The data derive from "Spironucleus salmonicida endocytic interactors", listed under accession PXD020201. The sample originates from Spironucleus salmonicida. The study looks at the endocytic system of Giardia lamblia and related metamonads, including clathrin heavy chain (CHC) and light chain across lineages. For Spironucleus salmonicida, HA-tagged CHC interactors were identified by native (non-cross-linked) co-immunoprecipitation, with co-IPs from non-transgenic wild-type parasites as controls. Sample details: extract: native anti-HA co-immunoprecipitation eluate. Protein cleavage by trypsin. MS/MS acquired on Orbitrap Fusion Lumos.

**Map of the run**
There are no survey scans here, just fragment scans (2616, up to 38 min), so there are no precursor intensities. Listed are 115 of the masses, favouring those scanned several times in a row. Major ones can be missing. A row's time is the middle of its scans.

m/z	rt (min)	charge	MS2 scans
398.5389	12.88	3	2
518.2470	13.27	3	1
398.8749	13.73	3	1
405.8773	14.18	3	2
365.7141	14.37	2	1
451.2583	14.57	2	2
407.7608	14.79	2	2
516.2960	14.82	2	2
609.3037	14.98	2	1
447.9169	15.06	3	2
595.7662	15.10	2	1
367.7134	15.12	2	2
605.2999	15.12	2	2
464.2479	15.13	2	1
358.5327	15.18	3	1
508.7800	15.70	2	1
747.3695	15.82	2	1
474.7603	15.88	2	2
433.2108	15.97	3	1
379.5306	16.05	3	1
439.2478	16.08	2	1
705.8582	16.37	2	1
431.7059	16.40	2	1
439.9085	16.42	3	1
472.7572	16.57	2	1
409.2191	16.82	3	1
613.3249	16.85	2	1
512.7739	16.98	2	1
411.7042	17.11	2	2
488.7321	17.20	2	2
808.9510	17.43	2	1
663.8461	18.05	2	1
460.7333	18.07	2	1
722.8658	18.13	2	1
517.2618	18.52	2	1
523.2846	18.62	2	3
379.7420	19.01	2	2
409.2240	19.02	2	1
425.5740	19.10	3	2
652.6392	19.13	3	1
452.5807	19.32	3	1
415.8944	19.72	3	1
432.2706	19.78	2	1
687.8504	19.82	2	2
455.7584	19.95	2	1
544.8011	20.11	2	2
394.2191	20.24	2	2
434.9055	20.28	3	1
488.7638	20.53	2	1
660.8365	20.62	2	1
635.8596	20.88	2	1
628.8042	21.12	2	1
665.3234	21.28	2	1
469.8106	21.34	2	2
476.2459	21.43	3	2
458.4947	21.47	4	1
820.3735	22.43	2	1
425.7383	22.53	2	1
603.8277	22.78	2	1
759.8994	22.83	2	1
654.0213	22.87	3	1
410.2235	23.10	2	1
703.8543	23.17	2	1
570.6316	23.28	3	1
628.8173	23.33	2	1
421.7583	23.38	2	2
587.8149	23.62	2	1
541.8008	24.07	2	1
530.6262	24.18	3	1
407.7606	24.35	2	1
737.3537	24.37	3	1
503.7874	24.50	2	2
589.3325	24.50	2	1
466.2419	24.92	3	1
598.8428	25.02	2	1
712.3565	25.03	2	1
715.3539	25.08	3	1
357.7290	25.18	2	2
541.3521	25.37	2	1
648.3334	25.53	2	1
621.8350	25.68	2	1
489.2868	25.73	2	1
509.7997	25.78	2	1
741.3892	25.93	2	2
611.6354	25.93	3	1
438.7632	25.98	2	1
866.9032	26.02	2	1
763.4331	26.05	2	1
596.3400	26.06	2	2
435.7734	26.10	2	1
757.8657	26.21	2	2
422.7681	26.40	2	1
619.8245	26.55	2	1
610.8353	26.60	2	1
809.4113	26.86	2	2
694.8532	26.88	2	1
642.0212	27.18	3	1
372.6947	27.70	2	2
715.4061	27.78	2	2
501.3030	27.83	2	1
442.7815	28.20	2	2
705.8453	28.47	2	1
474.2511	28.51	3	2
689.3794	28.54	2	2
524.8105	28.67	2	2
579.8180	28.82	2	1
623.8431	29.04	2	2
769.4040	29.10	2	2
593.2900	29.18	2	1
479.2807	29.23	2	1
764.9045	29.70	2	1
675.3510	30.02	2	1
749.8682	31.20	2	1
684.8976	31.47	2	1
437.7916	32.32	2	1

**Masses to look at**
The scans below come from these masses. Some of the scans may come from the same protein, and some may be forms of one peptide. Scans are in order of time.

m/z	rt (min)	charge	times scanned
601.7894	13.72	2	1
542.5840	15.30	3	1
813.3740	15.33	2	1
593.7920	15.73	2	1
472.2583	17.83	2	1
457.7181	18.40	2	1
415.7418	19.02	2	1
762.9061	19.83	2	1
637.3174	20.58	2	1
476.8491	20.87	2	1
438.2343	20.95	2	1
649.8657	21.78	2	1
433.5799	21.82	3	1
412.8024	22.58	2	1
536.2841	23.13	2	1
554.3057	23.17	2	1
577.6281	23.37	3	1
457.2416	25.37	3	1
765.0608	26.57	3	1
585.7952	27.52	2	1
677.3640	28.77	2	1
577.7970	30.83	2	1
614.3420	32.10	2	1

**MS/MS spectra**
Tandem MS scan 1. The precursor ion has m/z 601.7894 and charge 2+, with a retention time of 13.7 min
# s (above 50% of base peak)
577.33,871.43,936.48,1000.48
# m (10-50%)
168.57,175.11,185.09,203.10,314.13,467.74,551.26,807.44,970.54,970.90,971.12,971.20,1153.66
Fragment ions: 577.33 y6 | 871.43 y8 | 1000.48 y9 | 551.26 y10^2+ | 203.10 b2 | 807.44 y8-CH4SO | 936.48 y9-CH4SO | 185.09 b2-H2O | 314.13 b3-H2O | 175.11 a2
Putative IDs:
1. TTEFM[Oxidation]TGKGSK (good, 90%)

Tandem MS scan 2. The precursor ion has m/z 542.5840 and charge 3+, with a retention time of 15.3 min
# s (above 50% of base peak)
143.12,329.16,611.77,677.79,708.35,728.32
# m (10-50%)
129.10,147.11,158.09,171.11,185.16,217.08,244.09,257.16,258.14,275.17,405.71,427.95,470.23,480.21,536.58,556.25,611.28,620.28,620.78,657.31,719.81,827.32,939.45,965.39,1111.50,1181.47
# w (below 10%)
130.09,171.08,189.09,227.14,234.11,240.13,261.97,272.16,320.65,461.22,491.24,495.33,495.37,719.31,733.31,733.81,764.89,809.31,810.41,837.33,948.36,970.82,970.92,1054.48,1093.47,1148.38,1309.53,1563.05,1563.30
Fragment ions: 147.11 y1 | 275.17 y2 | 491.24 y4 | 810.41 y6 | 405.71 y6^2+ | 939.45 y7 | 470.23 y7^2+ | 1054.48 y8 | 1111.50 y9 | 556.25 y9^2+ | 620.28 y10^2+ | 677.79 y11^2+ | 728.32 y12^2+ | 171.11 b2 | 272.16 b3 | 611.77 b11^2+ | 129.10 y1-H2O | 130.09 y1-NH3 | 257.16 y2-H2O | 258.14 y2-NH3 | 461.22 y7-H2O^2+ | 611.28 y10-H2O^2+ | 719.31 y12-H2O^2+ | 143.12 a2 | 536.58 p-H2O^3+ | 189.09 int(TD-CO) | 217.08 int(TD) | 244.09 int(DQ) | 620.78 y10^2+ iso1 | 719.81 y12-H2O^2+ iso1
Putative IDs:
1. GLTDQGDEYRSEQK (firm, 99%)

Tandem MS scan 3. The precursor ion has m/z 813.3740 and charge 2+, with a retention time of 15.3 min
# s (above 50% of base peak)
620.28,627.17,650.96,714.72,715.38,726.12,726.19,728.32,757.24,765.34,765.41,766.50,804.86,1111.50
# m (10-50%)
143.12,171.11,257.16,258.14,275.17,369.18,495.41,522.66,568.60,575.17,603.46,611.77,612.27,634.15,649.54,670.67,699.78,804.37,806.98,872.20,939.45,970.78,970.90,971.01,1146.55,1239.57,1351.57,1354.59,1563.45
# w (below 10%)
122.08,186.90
The same neutral mass as scan 2, at another charge and at about the same time. The peaks in common include that scan's b2, b11^2+, y2, y7, y9, y10^2+ and y12^2+.
Fragment ions: 275.17 y2 | 939.45 y7 | 1111.50 y9 | 1239.57 y10 | 620.28 y10^2+ | 1354.59 y11 | 728.32 y12^2+ | 171.11 b2 | 611.77 b11^2+ | 1351.57 b12 | 257.16 y2-H2O | 258.14 y2-NH3 | 369.18 b4-H2O | 143.12 a2 | 804.37 p-H2O^2+ | 804.86 p-NH3^2+
Putative IDs:
1. GLTDQGDEYRSEQK (firm, 99%)

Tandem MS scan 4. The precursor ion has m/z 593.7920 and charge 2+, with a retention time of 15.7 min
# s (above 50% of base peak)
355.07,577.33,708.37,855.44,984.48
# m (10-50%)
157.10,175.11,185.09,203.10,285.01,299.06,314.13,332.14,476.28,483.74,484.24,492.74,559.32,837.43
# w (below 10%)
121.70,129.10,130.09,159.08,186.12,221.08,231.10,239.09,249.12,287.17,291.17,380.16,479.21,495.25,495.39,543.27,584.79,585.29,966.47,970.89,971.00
Relative to scan 1, the neutral mass is about 15.99 Da lighter. Shared peaks include scan 1's b2 and y6. Moved by the same mass, divided by the ion's charge: that scan's y8 to 855.44, y9 to 984.48, y10^2+ to 543.27.
Fragment ions: 291.17 y3 | 476.28 y5 | 577.33 y6 | 708.37 y7 | 855.44 y8 | 984.48 y9 | 492.74 y9^2+ | 543.27 y10^2+ | 203.10 b2 | 332.14 b3 | 479.21 b4 | 129.10 y1-H2O | 130.09 y1-NH3 | 559.32 y6-H2O | 837.43 y8-H2O | 966.47 y9-H2O | 483.74 y9-H2O^2+ | 185.09 b2-H2O | 314.13 b3-H2O | 175.11 a2 | 584.79 p-H2O^2+ | 159.08 int(TG) | 186.12 int(GK) | 231.10 int(TE) | 287.17 int(TGK) | 380.16 int(FMT) | 585.29 p-H2O^2+ iso1
Putative IDs:
1. TTEFMTGKGSK (firm, 99%)

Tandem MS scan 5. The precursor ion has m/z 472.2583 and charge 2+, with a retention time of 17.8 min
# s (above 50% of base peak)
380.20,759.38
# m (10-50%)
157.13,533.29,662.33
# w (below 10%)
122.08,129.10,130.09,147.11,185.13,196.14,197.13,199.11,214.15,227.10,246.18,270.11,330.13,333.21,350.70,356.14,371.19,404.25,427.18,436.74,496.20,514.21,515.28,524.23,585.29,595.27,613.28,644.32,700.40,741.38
Fragment ions: 147.11 y1 | 246.18 y2 | 333.21 y3 | 404.25 y4 | 533.29 y5 | 662.33 y6 | 759.38 y7 | 380.20 y7^2+ | 436.74 y8^2+ | 185.13 b2 | 129.10 y1-H2O | 130.09 y1-NH3 | 515.28 y5-H2O | 644.32 y6-H2O | 741.38 y7-H2O | 371.19 y7-H2O^2+ | 157.13 a2 | 199.11 int(PE-CO) | 227.10 int(PE) | 330.13 int(EEA) | 356.14 int(PEE) | 427.18 int(PEEA) | 514.21 int(PEEAS) | 613.28 int(PEEASV)
Putative IDs:
1. ALPEEASVK (firm, 99%)

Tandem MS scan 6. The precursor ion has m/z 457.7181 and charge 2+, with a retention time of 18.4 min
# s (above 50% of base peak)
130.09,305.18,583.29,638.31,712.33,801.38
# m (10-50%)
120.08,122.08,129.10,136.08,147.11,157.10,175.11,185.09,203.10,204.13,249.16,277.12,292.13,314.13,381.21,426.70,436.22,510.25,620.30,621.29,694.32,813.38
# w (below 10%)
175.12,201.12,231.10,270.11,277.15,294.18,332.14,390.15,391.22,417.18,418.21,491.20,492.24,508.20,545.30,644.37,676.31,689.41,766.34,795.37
Relative to scan 4, the neutral mass is about 272.15 Da lighter. The peaks in common include that scan's b2 and b3. Shifted by that mass: scan 4's y5 to 204.13 (y2 here), y6 to 305.18 (y3 here), y7 to 436.22 (y4 here), y8 to 583.29 (y5 here), y9 to 712.33 (y6 here).
Fragment ions: 147.11 y1 | 204.13 y2 | 305.18 y3 | 436.22 y4 | 583.29 y5 | 712.33 y6 | 813.38 y7 | 203.10 b2 | 332.14 b3 | 129.10 y1-H2O | 130.09 y1-NH3 | 418.21 y4-H2O | 694.32 y6-H2O | 795.37 y7-H2O | 185.09 b2-H2O | 314.13 b3-H2O | 175.11 a2 | 231.10 int(TE) | 277.12 int(EF) | 120.08 Imm-F
Putative IDs:
1. TTEFMTGK (firm, 99%)

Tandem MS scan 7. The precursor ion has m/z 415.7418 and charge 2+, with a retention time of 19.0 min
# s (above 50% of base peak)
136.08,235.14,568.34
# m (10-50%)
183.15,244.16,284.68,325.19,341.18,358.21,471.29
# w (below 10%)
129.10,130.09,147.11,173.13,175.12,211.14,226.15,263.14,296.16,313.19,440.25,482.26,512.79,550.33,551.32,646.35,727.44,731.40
Fragment ions: 147.11 y1 | 244.16 y2 | 358.21 y3 | 471.29 y4 | 568.34 y5 | 284.68 y5^2+ | 731.40 y6 | 263.14 b2 | 129.10 y1-H2O | 130.09 y1-NH3 | 226.15 y2-H2O | 341.18 y3-NH3 | 551.32 y5-NH3 | 235.14 a2 | 183.15 int(PI-CO) | 211.14 int(PI) | 325.19 int(PIN) | 136.08 Imm-Y
Putative IDs:
1. VYPINPK (firm, 99%)

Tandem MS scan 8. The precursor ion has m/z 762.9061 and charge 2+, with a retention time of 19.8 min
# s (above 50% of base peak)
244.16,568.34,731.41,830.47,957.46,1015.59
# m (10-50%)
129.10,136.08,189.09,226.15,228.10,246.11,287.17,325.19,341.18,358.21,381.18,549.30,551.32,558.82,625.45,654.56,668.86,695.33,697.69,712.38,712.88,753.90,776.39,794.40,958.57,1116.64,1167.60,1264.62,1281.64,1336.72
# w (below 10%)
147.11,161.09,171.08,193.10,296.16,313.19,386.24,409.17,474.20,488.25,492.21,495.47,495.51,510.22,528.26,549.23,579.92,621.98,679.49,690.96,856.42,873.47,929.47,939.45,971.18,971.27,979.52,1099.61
Against scan 7, this peptide measures about 694.33 Da heavier. The peaks in common include scan 7's y1, y2, y3, y5 and y6. Shifted by that mass: that scan's b2 to 957.46 (b9 here).
Fragment ions: 147.11 y1 | 244.16 y2 | 358.21 y3 | 568.34 y5 | 731.41 y6 | 830.47 y7 | 958.57 y8 | 1015.59 y9 | 1116.64 y10 | 558.82 y10^2+ | 1336.72 y12 | 668.86 y12^2+ | 712.38 y13^2+ | 189.09 b2 | 246.11 b3 | 409.17 b4 | 510.22 b5 | 695.33 b7 | 794.40 b8 | 957.46 b9 | 1167.60 b11 | 1281.64 b12 | 129.10 y1-H2O | 226.15 y2-H2O | 341.18 y3-NH3 | 551.32 y5-NH3 | 1099.61 y10-NH3 | 171.08 b2-H2O | 228.10 b3-H2O | 492.21 b5-H2O | 549.23 b6-H2O | 776.39 b8-H2O | 939.45 b9-H2O | 1264.62 b12-NH3 | 161.09 a2 | 381.18 a4 | 929.47 a9 | 753.90 p-H2O^2+ | 287.17 int(TGK) | 325.19 int(PIN) | 386.24 int(TGKV) | 488.25 int(YPIN) | 136.08 Imm-Y | 712.88 y13^2+ iso1
Putative IDs:
1. TSGYTGKVYPINPK (firm, 99%)

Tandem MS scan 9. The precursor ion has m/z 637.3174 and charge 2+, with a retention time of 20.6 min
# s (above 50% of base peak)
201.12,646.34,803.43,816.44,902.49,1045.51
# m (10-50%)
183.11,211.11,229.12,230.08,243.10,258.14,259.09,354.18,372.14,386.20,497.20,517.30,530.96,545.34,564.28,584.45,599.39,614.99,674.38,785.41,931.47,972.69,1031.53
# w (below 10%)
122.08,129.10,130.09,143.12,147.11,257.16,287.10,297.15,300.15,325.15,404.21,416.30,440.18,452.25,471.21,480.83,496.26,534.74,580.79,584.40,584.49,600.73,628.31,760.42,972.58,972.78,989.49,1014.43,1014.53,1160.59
Fragment ions: 147.11 y1 | 404.21 y3 | 517.30 y4 | 646.34 y5 | 816.44 y7 | 931.47 y8 | 1045.51 y10 | 229.12 b2 | 129.10 y1-H2O | 130.09 y1-NH3 | 257.16 y2-H2O | 386.20 y3-H2O | 564.28 y11-NH3^2+ | 211.11 b2-H2O | 325.15 b4-H2O | 440.18 b5-H2O | 497.20 b6-H2O | 201.12 a2 | 258.14 a3 | 628.31 p-H2O^2+ | 230.08 int(GGD) | 287.10 int(GGDG) | 300.15 int(GIE)
Putative IDs:
1. EVGGDGIELEQK (firm, 99%)

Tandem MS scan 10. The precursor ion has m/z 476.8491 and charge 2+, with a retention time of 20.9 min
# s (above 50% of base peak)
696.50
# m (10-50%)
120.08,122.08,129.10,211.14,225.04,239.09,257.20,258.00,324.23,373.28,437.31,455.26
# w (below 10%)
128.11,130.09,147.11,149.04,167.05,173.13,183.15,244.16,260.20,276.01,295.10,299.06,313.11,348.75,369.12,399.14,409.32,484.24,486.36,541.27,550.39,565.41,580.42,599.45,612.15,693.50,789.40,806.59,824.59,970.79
Fragment ions: 147.11 y1 | 260.20 y2 | 373.28 y3 | 486.36 y4 | 599.45 y5 | 696.50 y6 | 348.75 y6^2+ | 824.59 y7 | 257.20 b2 | 580.42 b5 | 693.50 b6 | 806.59 b7 | 129.10 y1-H2O | 130.09 y1-NH3 | 324.23 int(PII) | 437.31 int(PIII) | 550.39 int(PIIIL)
Putative IDs:
1. KKPIIILK (firm, 99%)

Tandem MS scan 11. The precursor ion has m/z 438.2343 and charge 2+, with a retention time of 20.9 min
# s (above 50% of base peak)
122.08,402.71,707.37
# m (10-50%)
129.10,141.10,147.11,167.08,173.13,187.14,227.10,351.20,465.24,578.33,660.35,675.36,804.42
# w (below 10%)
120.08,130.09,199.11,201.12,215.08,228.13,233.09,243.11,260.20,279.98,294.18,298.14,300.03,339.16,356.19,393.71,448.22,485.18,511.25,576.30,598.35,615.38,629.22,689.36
Fragment ions: 147.11 y1 | 294.18 y2 | 351.20 y3 | 465.24 y4 | 578.33 y5 | 707.37 y6 | 804.42 y7 | 402.71 y7^2+ | 298.14 b3 | 129.10 y1-H2O | 130.09 y1-NH3 | 448.22 y4-NH3 | 689.36 y6-H2O | 393.71 y7-H2O^2+ | 141.10 a2 | 199.11 int(PE-CO) | 227.10 int(PE) | 228.13 int(IN) | 511.25 int(PEING) | 120.08 Imm-F
Putative IDs:
1. APEINGFK (firm, 99%)

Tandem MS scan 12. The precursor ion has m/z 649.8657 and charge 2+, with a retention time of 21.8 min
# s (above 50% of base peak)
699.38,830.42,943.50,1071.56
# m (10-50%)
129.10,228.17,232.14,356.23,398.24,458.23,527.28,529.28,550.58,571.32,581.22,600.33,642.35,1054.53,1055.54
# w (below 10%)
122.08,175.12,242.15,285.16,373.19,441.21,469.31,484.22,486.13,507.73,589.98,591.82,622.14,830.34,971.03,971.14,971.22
Fragment ions: 175.12 y1 | 232.14 y2 | 458.23 y4 | 571.32 y5 | 642.35 y6 | 699.38 y7 | 830.42 y8 | 943.50 y9 | 1071.56 y10 | 600.33 y11^2+ | 228.17 b2 | 356.23 b3 | 469.31 b4 | 441.21 y4-NH3 | 1054.53 y10-NH3 | 527.28 y10-H2O^2+ | 591.82 y11-NH3^2+ | 242.15 int(QL) | 373.19 int(QLM)
Putative IDs:
1. VKQLMGALPEGR (firm, 99%)

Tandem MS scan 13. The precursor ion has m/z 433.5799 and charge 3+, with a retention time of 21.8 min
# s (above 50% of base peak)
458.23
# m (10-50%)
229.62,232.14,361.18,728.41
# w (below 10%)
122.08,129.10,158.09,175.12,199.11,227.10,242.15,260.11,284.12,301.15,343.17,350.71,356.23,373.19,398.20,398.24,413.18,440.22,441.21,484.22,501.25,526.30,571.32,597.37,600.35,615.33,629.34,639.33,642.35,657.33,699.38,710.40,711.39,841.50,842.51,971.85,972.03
The same neutral mass as scan 12, at another charge and at about the same time. The peaks in common include that scan's b3, y1, y2, y4, y5, y6 and y7.
Fragment ions: 175.12 y1 | 232.14 y2 | 361.18 y3 | 458.23 y4 | 229.62 y4^2+ | 571.32 y5 | 642.35 y6 | 699.38 y7 | 356.23 b3 | 600.35 b5 | 728.41 b7 | 841.50 b8 | 158.09 y1-NH3 | 343.17 y3-H2O | 440.22 y4-H2O | 441.21 y4-NH3 | 710.40 b7-H2O | 199.11 int(PE-CO) | 227.10 int(PE) | 242.15 int(QL) | 260.11 int(MGA) | 284.12 int(PEG) | 373.19 int(QLM)
Putative IDs:
1. VKQLMGALPEGR (firm, 99%)

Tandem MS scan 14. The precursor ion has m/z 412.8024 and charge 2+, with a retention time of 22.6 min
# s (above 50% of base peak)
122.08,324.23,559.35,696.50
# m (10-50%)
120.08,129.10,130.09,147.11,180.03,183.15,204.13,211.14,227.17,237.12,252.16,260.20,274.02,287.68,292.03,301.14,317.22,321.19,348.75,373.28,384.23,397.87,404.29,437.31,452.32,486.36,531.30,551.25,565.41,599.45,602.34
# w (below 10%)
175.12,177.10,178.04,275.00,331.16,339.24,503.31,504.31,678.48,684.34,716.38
Against scan 10, this peptide measures about 128.09 Da lighter. The peaks in common include that scan's y1, y2, y3, y4, y5, y6 and y6^2+. Shifted by that mass: scan 10's b5 to 452.32 (b4 here), b6 to 565.41 (b5 here), b7 to 678.48 (b6 here).
Fragment ions: 147.11 y1 | 260.20 y2 | 373.28 y3 | 486.36 y4 | 599.45 y5 | 696.50 y6 | 348.75 y6^2+ | 339.24 b3 | 452.32 b4 | 565.41 b5 | 678.48 b6 | 129.10 y1-H2O | 130.09 y1-NH3 | 404.29 p-NH3^2+ | 324.23 int(PII) | 437.31 int(PIII)
Putative IDs:
1. KPIIILK (good, 95%)

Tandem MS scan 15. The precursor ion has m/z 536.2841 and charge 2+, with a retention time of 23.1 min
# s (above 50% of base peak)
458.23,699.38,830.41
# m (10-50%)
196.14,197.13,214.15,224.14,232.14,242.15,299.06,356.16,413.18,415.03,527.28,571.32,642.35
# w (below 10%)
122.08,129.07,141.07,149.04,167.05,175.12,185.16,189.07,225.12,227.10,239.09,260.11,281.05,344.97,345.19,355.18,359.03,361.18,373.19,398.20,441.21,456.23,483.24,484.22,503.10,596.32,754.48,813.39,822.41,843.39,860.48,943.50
Against scan 12, this peptide measures about 227.16 Da lighter. The peaks in common include that scan's y1, y2, y4, y5, y6, y7, y8 and y9. Moved by the same mass: scan 12's b4 to 242.15 (b2 here).
Fragment ions: 175.12 y1 | 232.14 y2 | 361.18 y3 | 458.23 y4 | 571.32 y5 | 642.35 y6 | 699.38 y7 | 830.41 y8 | 943.50 y9 | 242.15 b2 | 373.19 b3 | 441.21 y4-NH3 | 813.39 y8-NH3 | 224.14 b2-H2O | 225.12 b2-NH3 | 355.18 b3-H2O | 356.16 b3-NH3 | 413.18 b4-NH3 | 483.24 b5-H2O | 484.22 b5-NH3 | 596.32 b6-H2O | 822.41 b8-H2O | 214.15 a2 | 345.19 a3 | 527.28 p-H2O^2+ | 129.07 int(GA) | 189.07 int(MG) | 227.10 int(PE) | 260.11 int(MGA)
Putative IDs:
1. QLMGALPEGR (firm, 99%)

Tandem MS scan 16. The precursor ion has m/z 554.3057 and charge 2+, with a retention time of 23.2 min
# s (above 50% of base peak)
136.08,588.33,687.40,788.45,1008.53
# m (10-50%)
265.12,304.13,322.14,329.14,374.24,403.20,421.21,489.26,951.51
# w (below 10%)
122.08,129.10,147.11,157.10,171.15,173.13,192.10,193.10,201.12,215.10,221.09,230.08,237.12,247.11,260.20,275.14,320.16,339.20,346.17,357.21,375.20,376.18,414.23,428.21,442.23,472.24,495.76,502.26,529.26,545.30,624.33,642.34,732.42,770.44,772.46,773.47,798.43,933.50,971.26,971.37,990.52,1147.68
Fragment ions: 147.11 y1 | 260.20 y2 | 374.24 y3 | 489.26 y4 | 588.33 y5 | 687.40 y6 | 788.45 y7 | 951.51 y8 | 1008.53 y9 | 157.10 b2 | 320.16 b3 | 421.21 b4 | 357.21 y3-NH3 | 472.24 y4-NH3 | 770.44 y7-H2O | 933.50 y8-H2O | 990.52 y9-H2O | 495.76 y9-H2O^2+ | 403.20 b4-H2O | 502.26 b5-H2O | 129.10 a2 | 545.30 p-H2O^2+ | 173.13 int(TV-CO) | 193.10 int(GY-CO) | 201.12 int(TV) | 215.10 int(VD) | 221.09 int(GY) | 230.08 int(DN) | 237.12 int(YT-CO) | 247.11 int(YT-H2O) | 265.12 int(YT) | 304.13 int(GYT-H2O) | 322.14 int(GYT) | 329.14 int(VDN) | 428.21 int(VVDN) | 442.23 int(VDNI) | 136.08 Imm-Y
Putative IDs:
1. VGYTVVDNIK (firm, 99%)

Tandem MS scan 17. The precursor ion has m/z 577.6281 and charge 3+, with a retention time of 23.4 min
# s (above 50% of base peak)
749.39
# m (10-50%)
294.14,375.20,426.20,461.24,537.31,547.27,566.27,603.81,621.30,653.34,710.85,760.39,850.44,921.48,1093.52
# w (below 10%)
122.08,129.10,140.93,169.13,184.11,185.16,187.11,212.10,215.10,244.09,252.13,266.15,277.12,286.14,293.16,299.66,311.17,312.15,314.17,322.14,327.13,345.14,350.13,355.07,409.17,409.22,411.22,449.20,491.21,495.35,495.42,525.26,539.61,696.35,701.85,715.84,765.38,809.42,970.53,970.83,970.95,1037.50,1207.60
Fragment ions: 537.31 y4 | 749.39 y6 | 375.20 y6^2+ | 850.44 y7 | 921.48 y8 | 461.24 y8^2+ | 1093.52 y10 | 547.27 y10^2+ | 603.81 y11^2+ | 653.34 y12^2+ | 710.85 y13^2+ | 760.39 y14^2+ | 539.61 y15^3+ | 212.10 b2 | 311.17 b3 | 426.20 b4 | 525.26 b5 | 129.10 y1-H2O | 701.85 y13-H2O^2+ | 293.16 b3-H2O | 294.14 b3-NH3 | 409.17 b4-NH3 | 184.11 a2 | 187.11 int(VD-CO) | 215.10 int(VD) | 244.09 int(GDA) | 286.14 int(IGD) | 312.15 int(PVD) | 314.17 int(VDV) | 345.14 int(GDAT) | 411.22 int(PVDV)
Putative IDs:
1. NPVDVIGDATPDRYAK (firm, 99%)

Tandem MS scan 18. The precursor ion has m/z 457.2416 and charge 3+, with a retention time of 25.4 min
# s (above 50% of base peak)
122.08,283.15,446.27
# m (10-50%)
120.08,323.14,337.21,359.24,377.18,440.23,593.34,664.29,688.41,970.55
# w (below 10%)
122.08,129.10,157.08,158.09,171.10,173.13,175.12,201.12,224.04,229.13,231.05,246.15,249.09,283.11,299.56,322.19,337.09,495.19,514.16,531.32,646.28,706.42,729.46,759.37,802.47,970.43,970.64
Fragment ions: 175.12 y1 | 246.15 y2 | 359.24 y3 | 446.27 y4 | 593.34 y5 | 706.42 y6 | 664.29 b6 | 158.09 y1-NH3 | 229.13 y2-NH3 | 688.41 y6-H2O | 646.28 b6-H2O | 759.37 b7-H2O | 120.08 Imm-F
Putative IDs:
1. AKTM[Oxidation]SELFSLAR (firm, 98%)

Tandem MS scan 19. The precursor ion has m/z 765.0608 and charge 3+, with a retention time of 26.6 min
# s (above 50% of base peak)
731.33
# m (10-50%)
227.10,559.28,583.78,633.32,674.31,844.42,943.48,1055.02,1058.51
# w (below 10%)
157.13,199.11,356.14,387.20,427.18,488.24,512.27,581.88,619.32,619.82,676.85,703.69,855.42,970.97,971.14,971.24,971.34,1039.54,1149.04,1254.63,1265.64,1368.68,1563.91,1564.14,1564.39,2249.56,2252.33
Fragment ions: 387.20 y3 | 488.24 y4 | 559.28 y5 | 674.31 y6 | 731.33 y7 | 844.42 y8 | 943.48 y9 | 1058.51 y10 | 1254.63 y12 | 1368.68 y13 | 1055.02 y20^2+ | 703.69 y20^3+ | 1039.54 b10 | 157.13 a2 | 199.11 int(TP) | 227.10 int(PE) | 356.14 int(PEE) | 427.18 int(PEEA)
Putative IDs:
1. ALPEEASVKNPVDVIGDATPDR (firm, 99%)

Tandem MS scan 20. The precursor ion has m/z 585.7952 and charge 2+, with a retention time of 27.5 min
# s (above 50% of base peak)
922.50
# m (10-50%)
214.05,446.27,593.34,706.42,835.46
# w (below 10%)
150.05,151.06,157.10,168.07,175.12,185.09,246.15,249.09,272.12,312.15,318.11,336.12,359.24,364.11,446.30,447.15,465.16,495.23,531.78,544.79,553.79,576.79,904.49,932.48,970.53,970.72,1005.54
Relative to scan 18, the neutral mass is about 199.13 Da lighter. Shared peaks include that scan's y1, y2, y3, y4, y5 and y6. Moved by the same mass: that scan's b6 to 465.16 (b4 here).
Fragment ions: 175.12 y1 | 246.15 y2 | 359.24 y3 | 446.27 y4 | 593.34 y5 | 706.42 y6 | 835.46 y7 | 922.50 y8 | 249.09 b2 | 336.12 b3 | 465.16 b4 | 904.49 y8-H2O | 1005.54 y9-CH4SO | 185.09 b2-CH4SO | 272.12 b3-CH4SO | 318.11 b3-H2O | 447.15 b4-H2O | 553.79 p-CH4SO^2+ | 576.79 p-H2O^2+ | 364.11 int(M[Oxidation]SE)
Putative IDs:
1. TM[Oxidation]SELFSLAR (firm, 99%)

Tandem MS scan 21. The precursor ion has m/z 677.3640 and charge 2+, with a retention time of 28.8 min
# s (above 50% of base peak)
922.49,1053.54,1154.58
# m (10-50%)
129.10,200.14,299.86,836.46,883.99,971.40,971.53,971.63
Fragment ions: 922.49 y8 | 1053.54 y9 | 1154.58 y10 | 200.14 b2
Putative IDs:
1. AKTMSELFSLAR (good, 90%)

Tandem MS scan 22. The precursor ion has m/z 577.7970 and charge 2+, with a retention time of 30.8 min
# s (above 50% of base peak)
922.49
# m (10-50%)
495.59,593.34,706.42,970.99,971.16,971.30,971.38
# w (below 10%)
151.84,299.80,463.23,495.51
Relative to scan 20, the neutral mass is about 16.00 Da lighter. Recurring here: that scan's y5, y6 and y8.
Fragment ions: 593.34 y5 | 706.42 y6 | 922.49 y8
Putative IDs:
1. TMSELFSLAR (good, 90%)

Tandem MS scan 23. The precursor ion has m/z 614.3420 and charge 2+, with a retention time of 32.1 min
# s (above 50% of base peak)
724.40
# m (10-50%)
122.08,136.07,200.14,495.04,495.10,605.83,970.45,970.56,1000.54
Fragment ions: 724.40 y6 | 1000.54 y8 | 200.14 a2 | 605.83 p-NH3^2+ | 136.07 Imm-Y
Putative IDs:
1. QVYLPGFYIK (tentative, 60%)

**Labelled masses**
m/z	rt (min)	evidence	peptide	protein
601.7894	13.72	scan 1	TTEFM[Oxidation]TGKGSK	Uncharacterized protein (V6LUQ4)
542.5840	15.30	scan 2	GLTDQGDEYRSEQK	Uncharacterized protein (V6LUQ4)
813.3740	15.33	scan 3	GLTDQGDEYRSEQK	Uncharacterized protein (V6LUQ4)
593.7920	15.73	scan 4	TTEFMTGKGSK	Uncharacterized protein (V6LUQ4)
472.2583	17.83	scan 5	ALPEEASVK	Acetyl-CoA synthetase (K7R1J6)
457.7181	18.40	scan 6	TTEFMTGK	Uncharacterized protein (V6LUQ4)
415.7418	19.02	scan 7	VYPINPK	Acetyl-CoA synthetase (K7R1J6)
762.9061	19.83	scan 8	TSGYTGKVYPINPK	Acetyl-CoA synthetase (K7R1J6)
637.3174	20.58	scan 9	EVGGDGIELEQK	Acetyl-CoA synthetase (K7R1J6)
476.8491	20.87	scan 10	KKPIIILK	Acetyl-CoA synthetase (K7R1J6)
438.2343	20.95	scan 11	APEINGFK	Acetyl-CoA synthetase (K7R1J6)
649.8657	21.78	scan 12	VKQLMGALPEGR	Uncharacterized protein (V6LUQ4)
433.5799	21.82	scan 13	VKQLMGALPEGR	Uncharacterized protein (V6LUQ4)
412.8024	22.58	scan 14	KPIIILK	Acetyl-CoA synthetase (K7R1J6)
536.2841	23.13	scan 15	QLMGALPEGR	Uncharacterized protein (V6LUQ4)
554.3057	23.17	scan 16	VGYTVVDNIK	Acetyl-CoA synthetase (K7R1J6)
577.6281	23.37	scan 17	NPVDVIGDATPDRYAK	Acetyl-CoA synthetase (K7R1J6)
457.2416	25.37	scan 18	AKTM[Oxidation]SELFSLAR	Acetyl-CoA synthetase (K7R1J6)
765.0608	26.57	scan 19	ALPEEASVKNPVDVIGDATPDR	Acetyl-CoA synthetase (K7R1J6)
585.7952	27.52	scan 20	TM[Oxidation]SELFSLAR	Acetyl-CoA synthetase (K7R1J6)
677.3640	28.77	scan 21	AKTMSELFSLAR	Acetyl-CoA synthetase (K7R1J6)
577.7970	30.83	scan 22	TMSELFSLAR	Acetyl-CoA synthetase (K7R1J6)
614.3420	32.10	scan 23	QVYLPGFYIK (uncertain)	Uncharacterized protein (V6LGT9), if the peptide is right

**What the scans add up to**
- Scans 1, 2, 3, 4, 6, 12, 13 and 15: 5 peptides of Uncharacterized protein (SS50377_11905, V6LUQ4). These scans cover residues 230-243, 264-274 and 278-289 of its 337 residues.
- Scans 5, 7, 8, 9, 10, 11, 14, 16, 17, 18, 19, 20, 21 and 22: 12 peptides of Acetyl-CoA synthetase (SS50377_17557, K7R1J6). These scans cover residues 25-56, 104-115, 231-238, 275-286 and 342-366 of its 713 residues.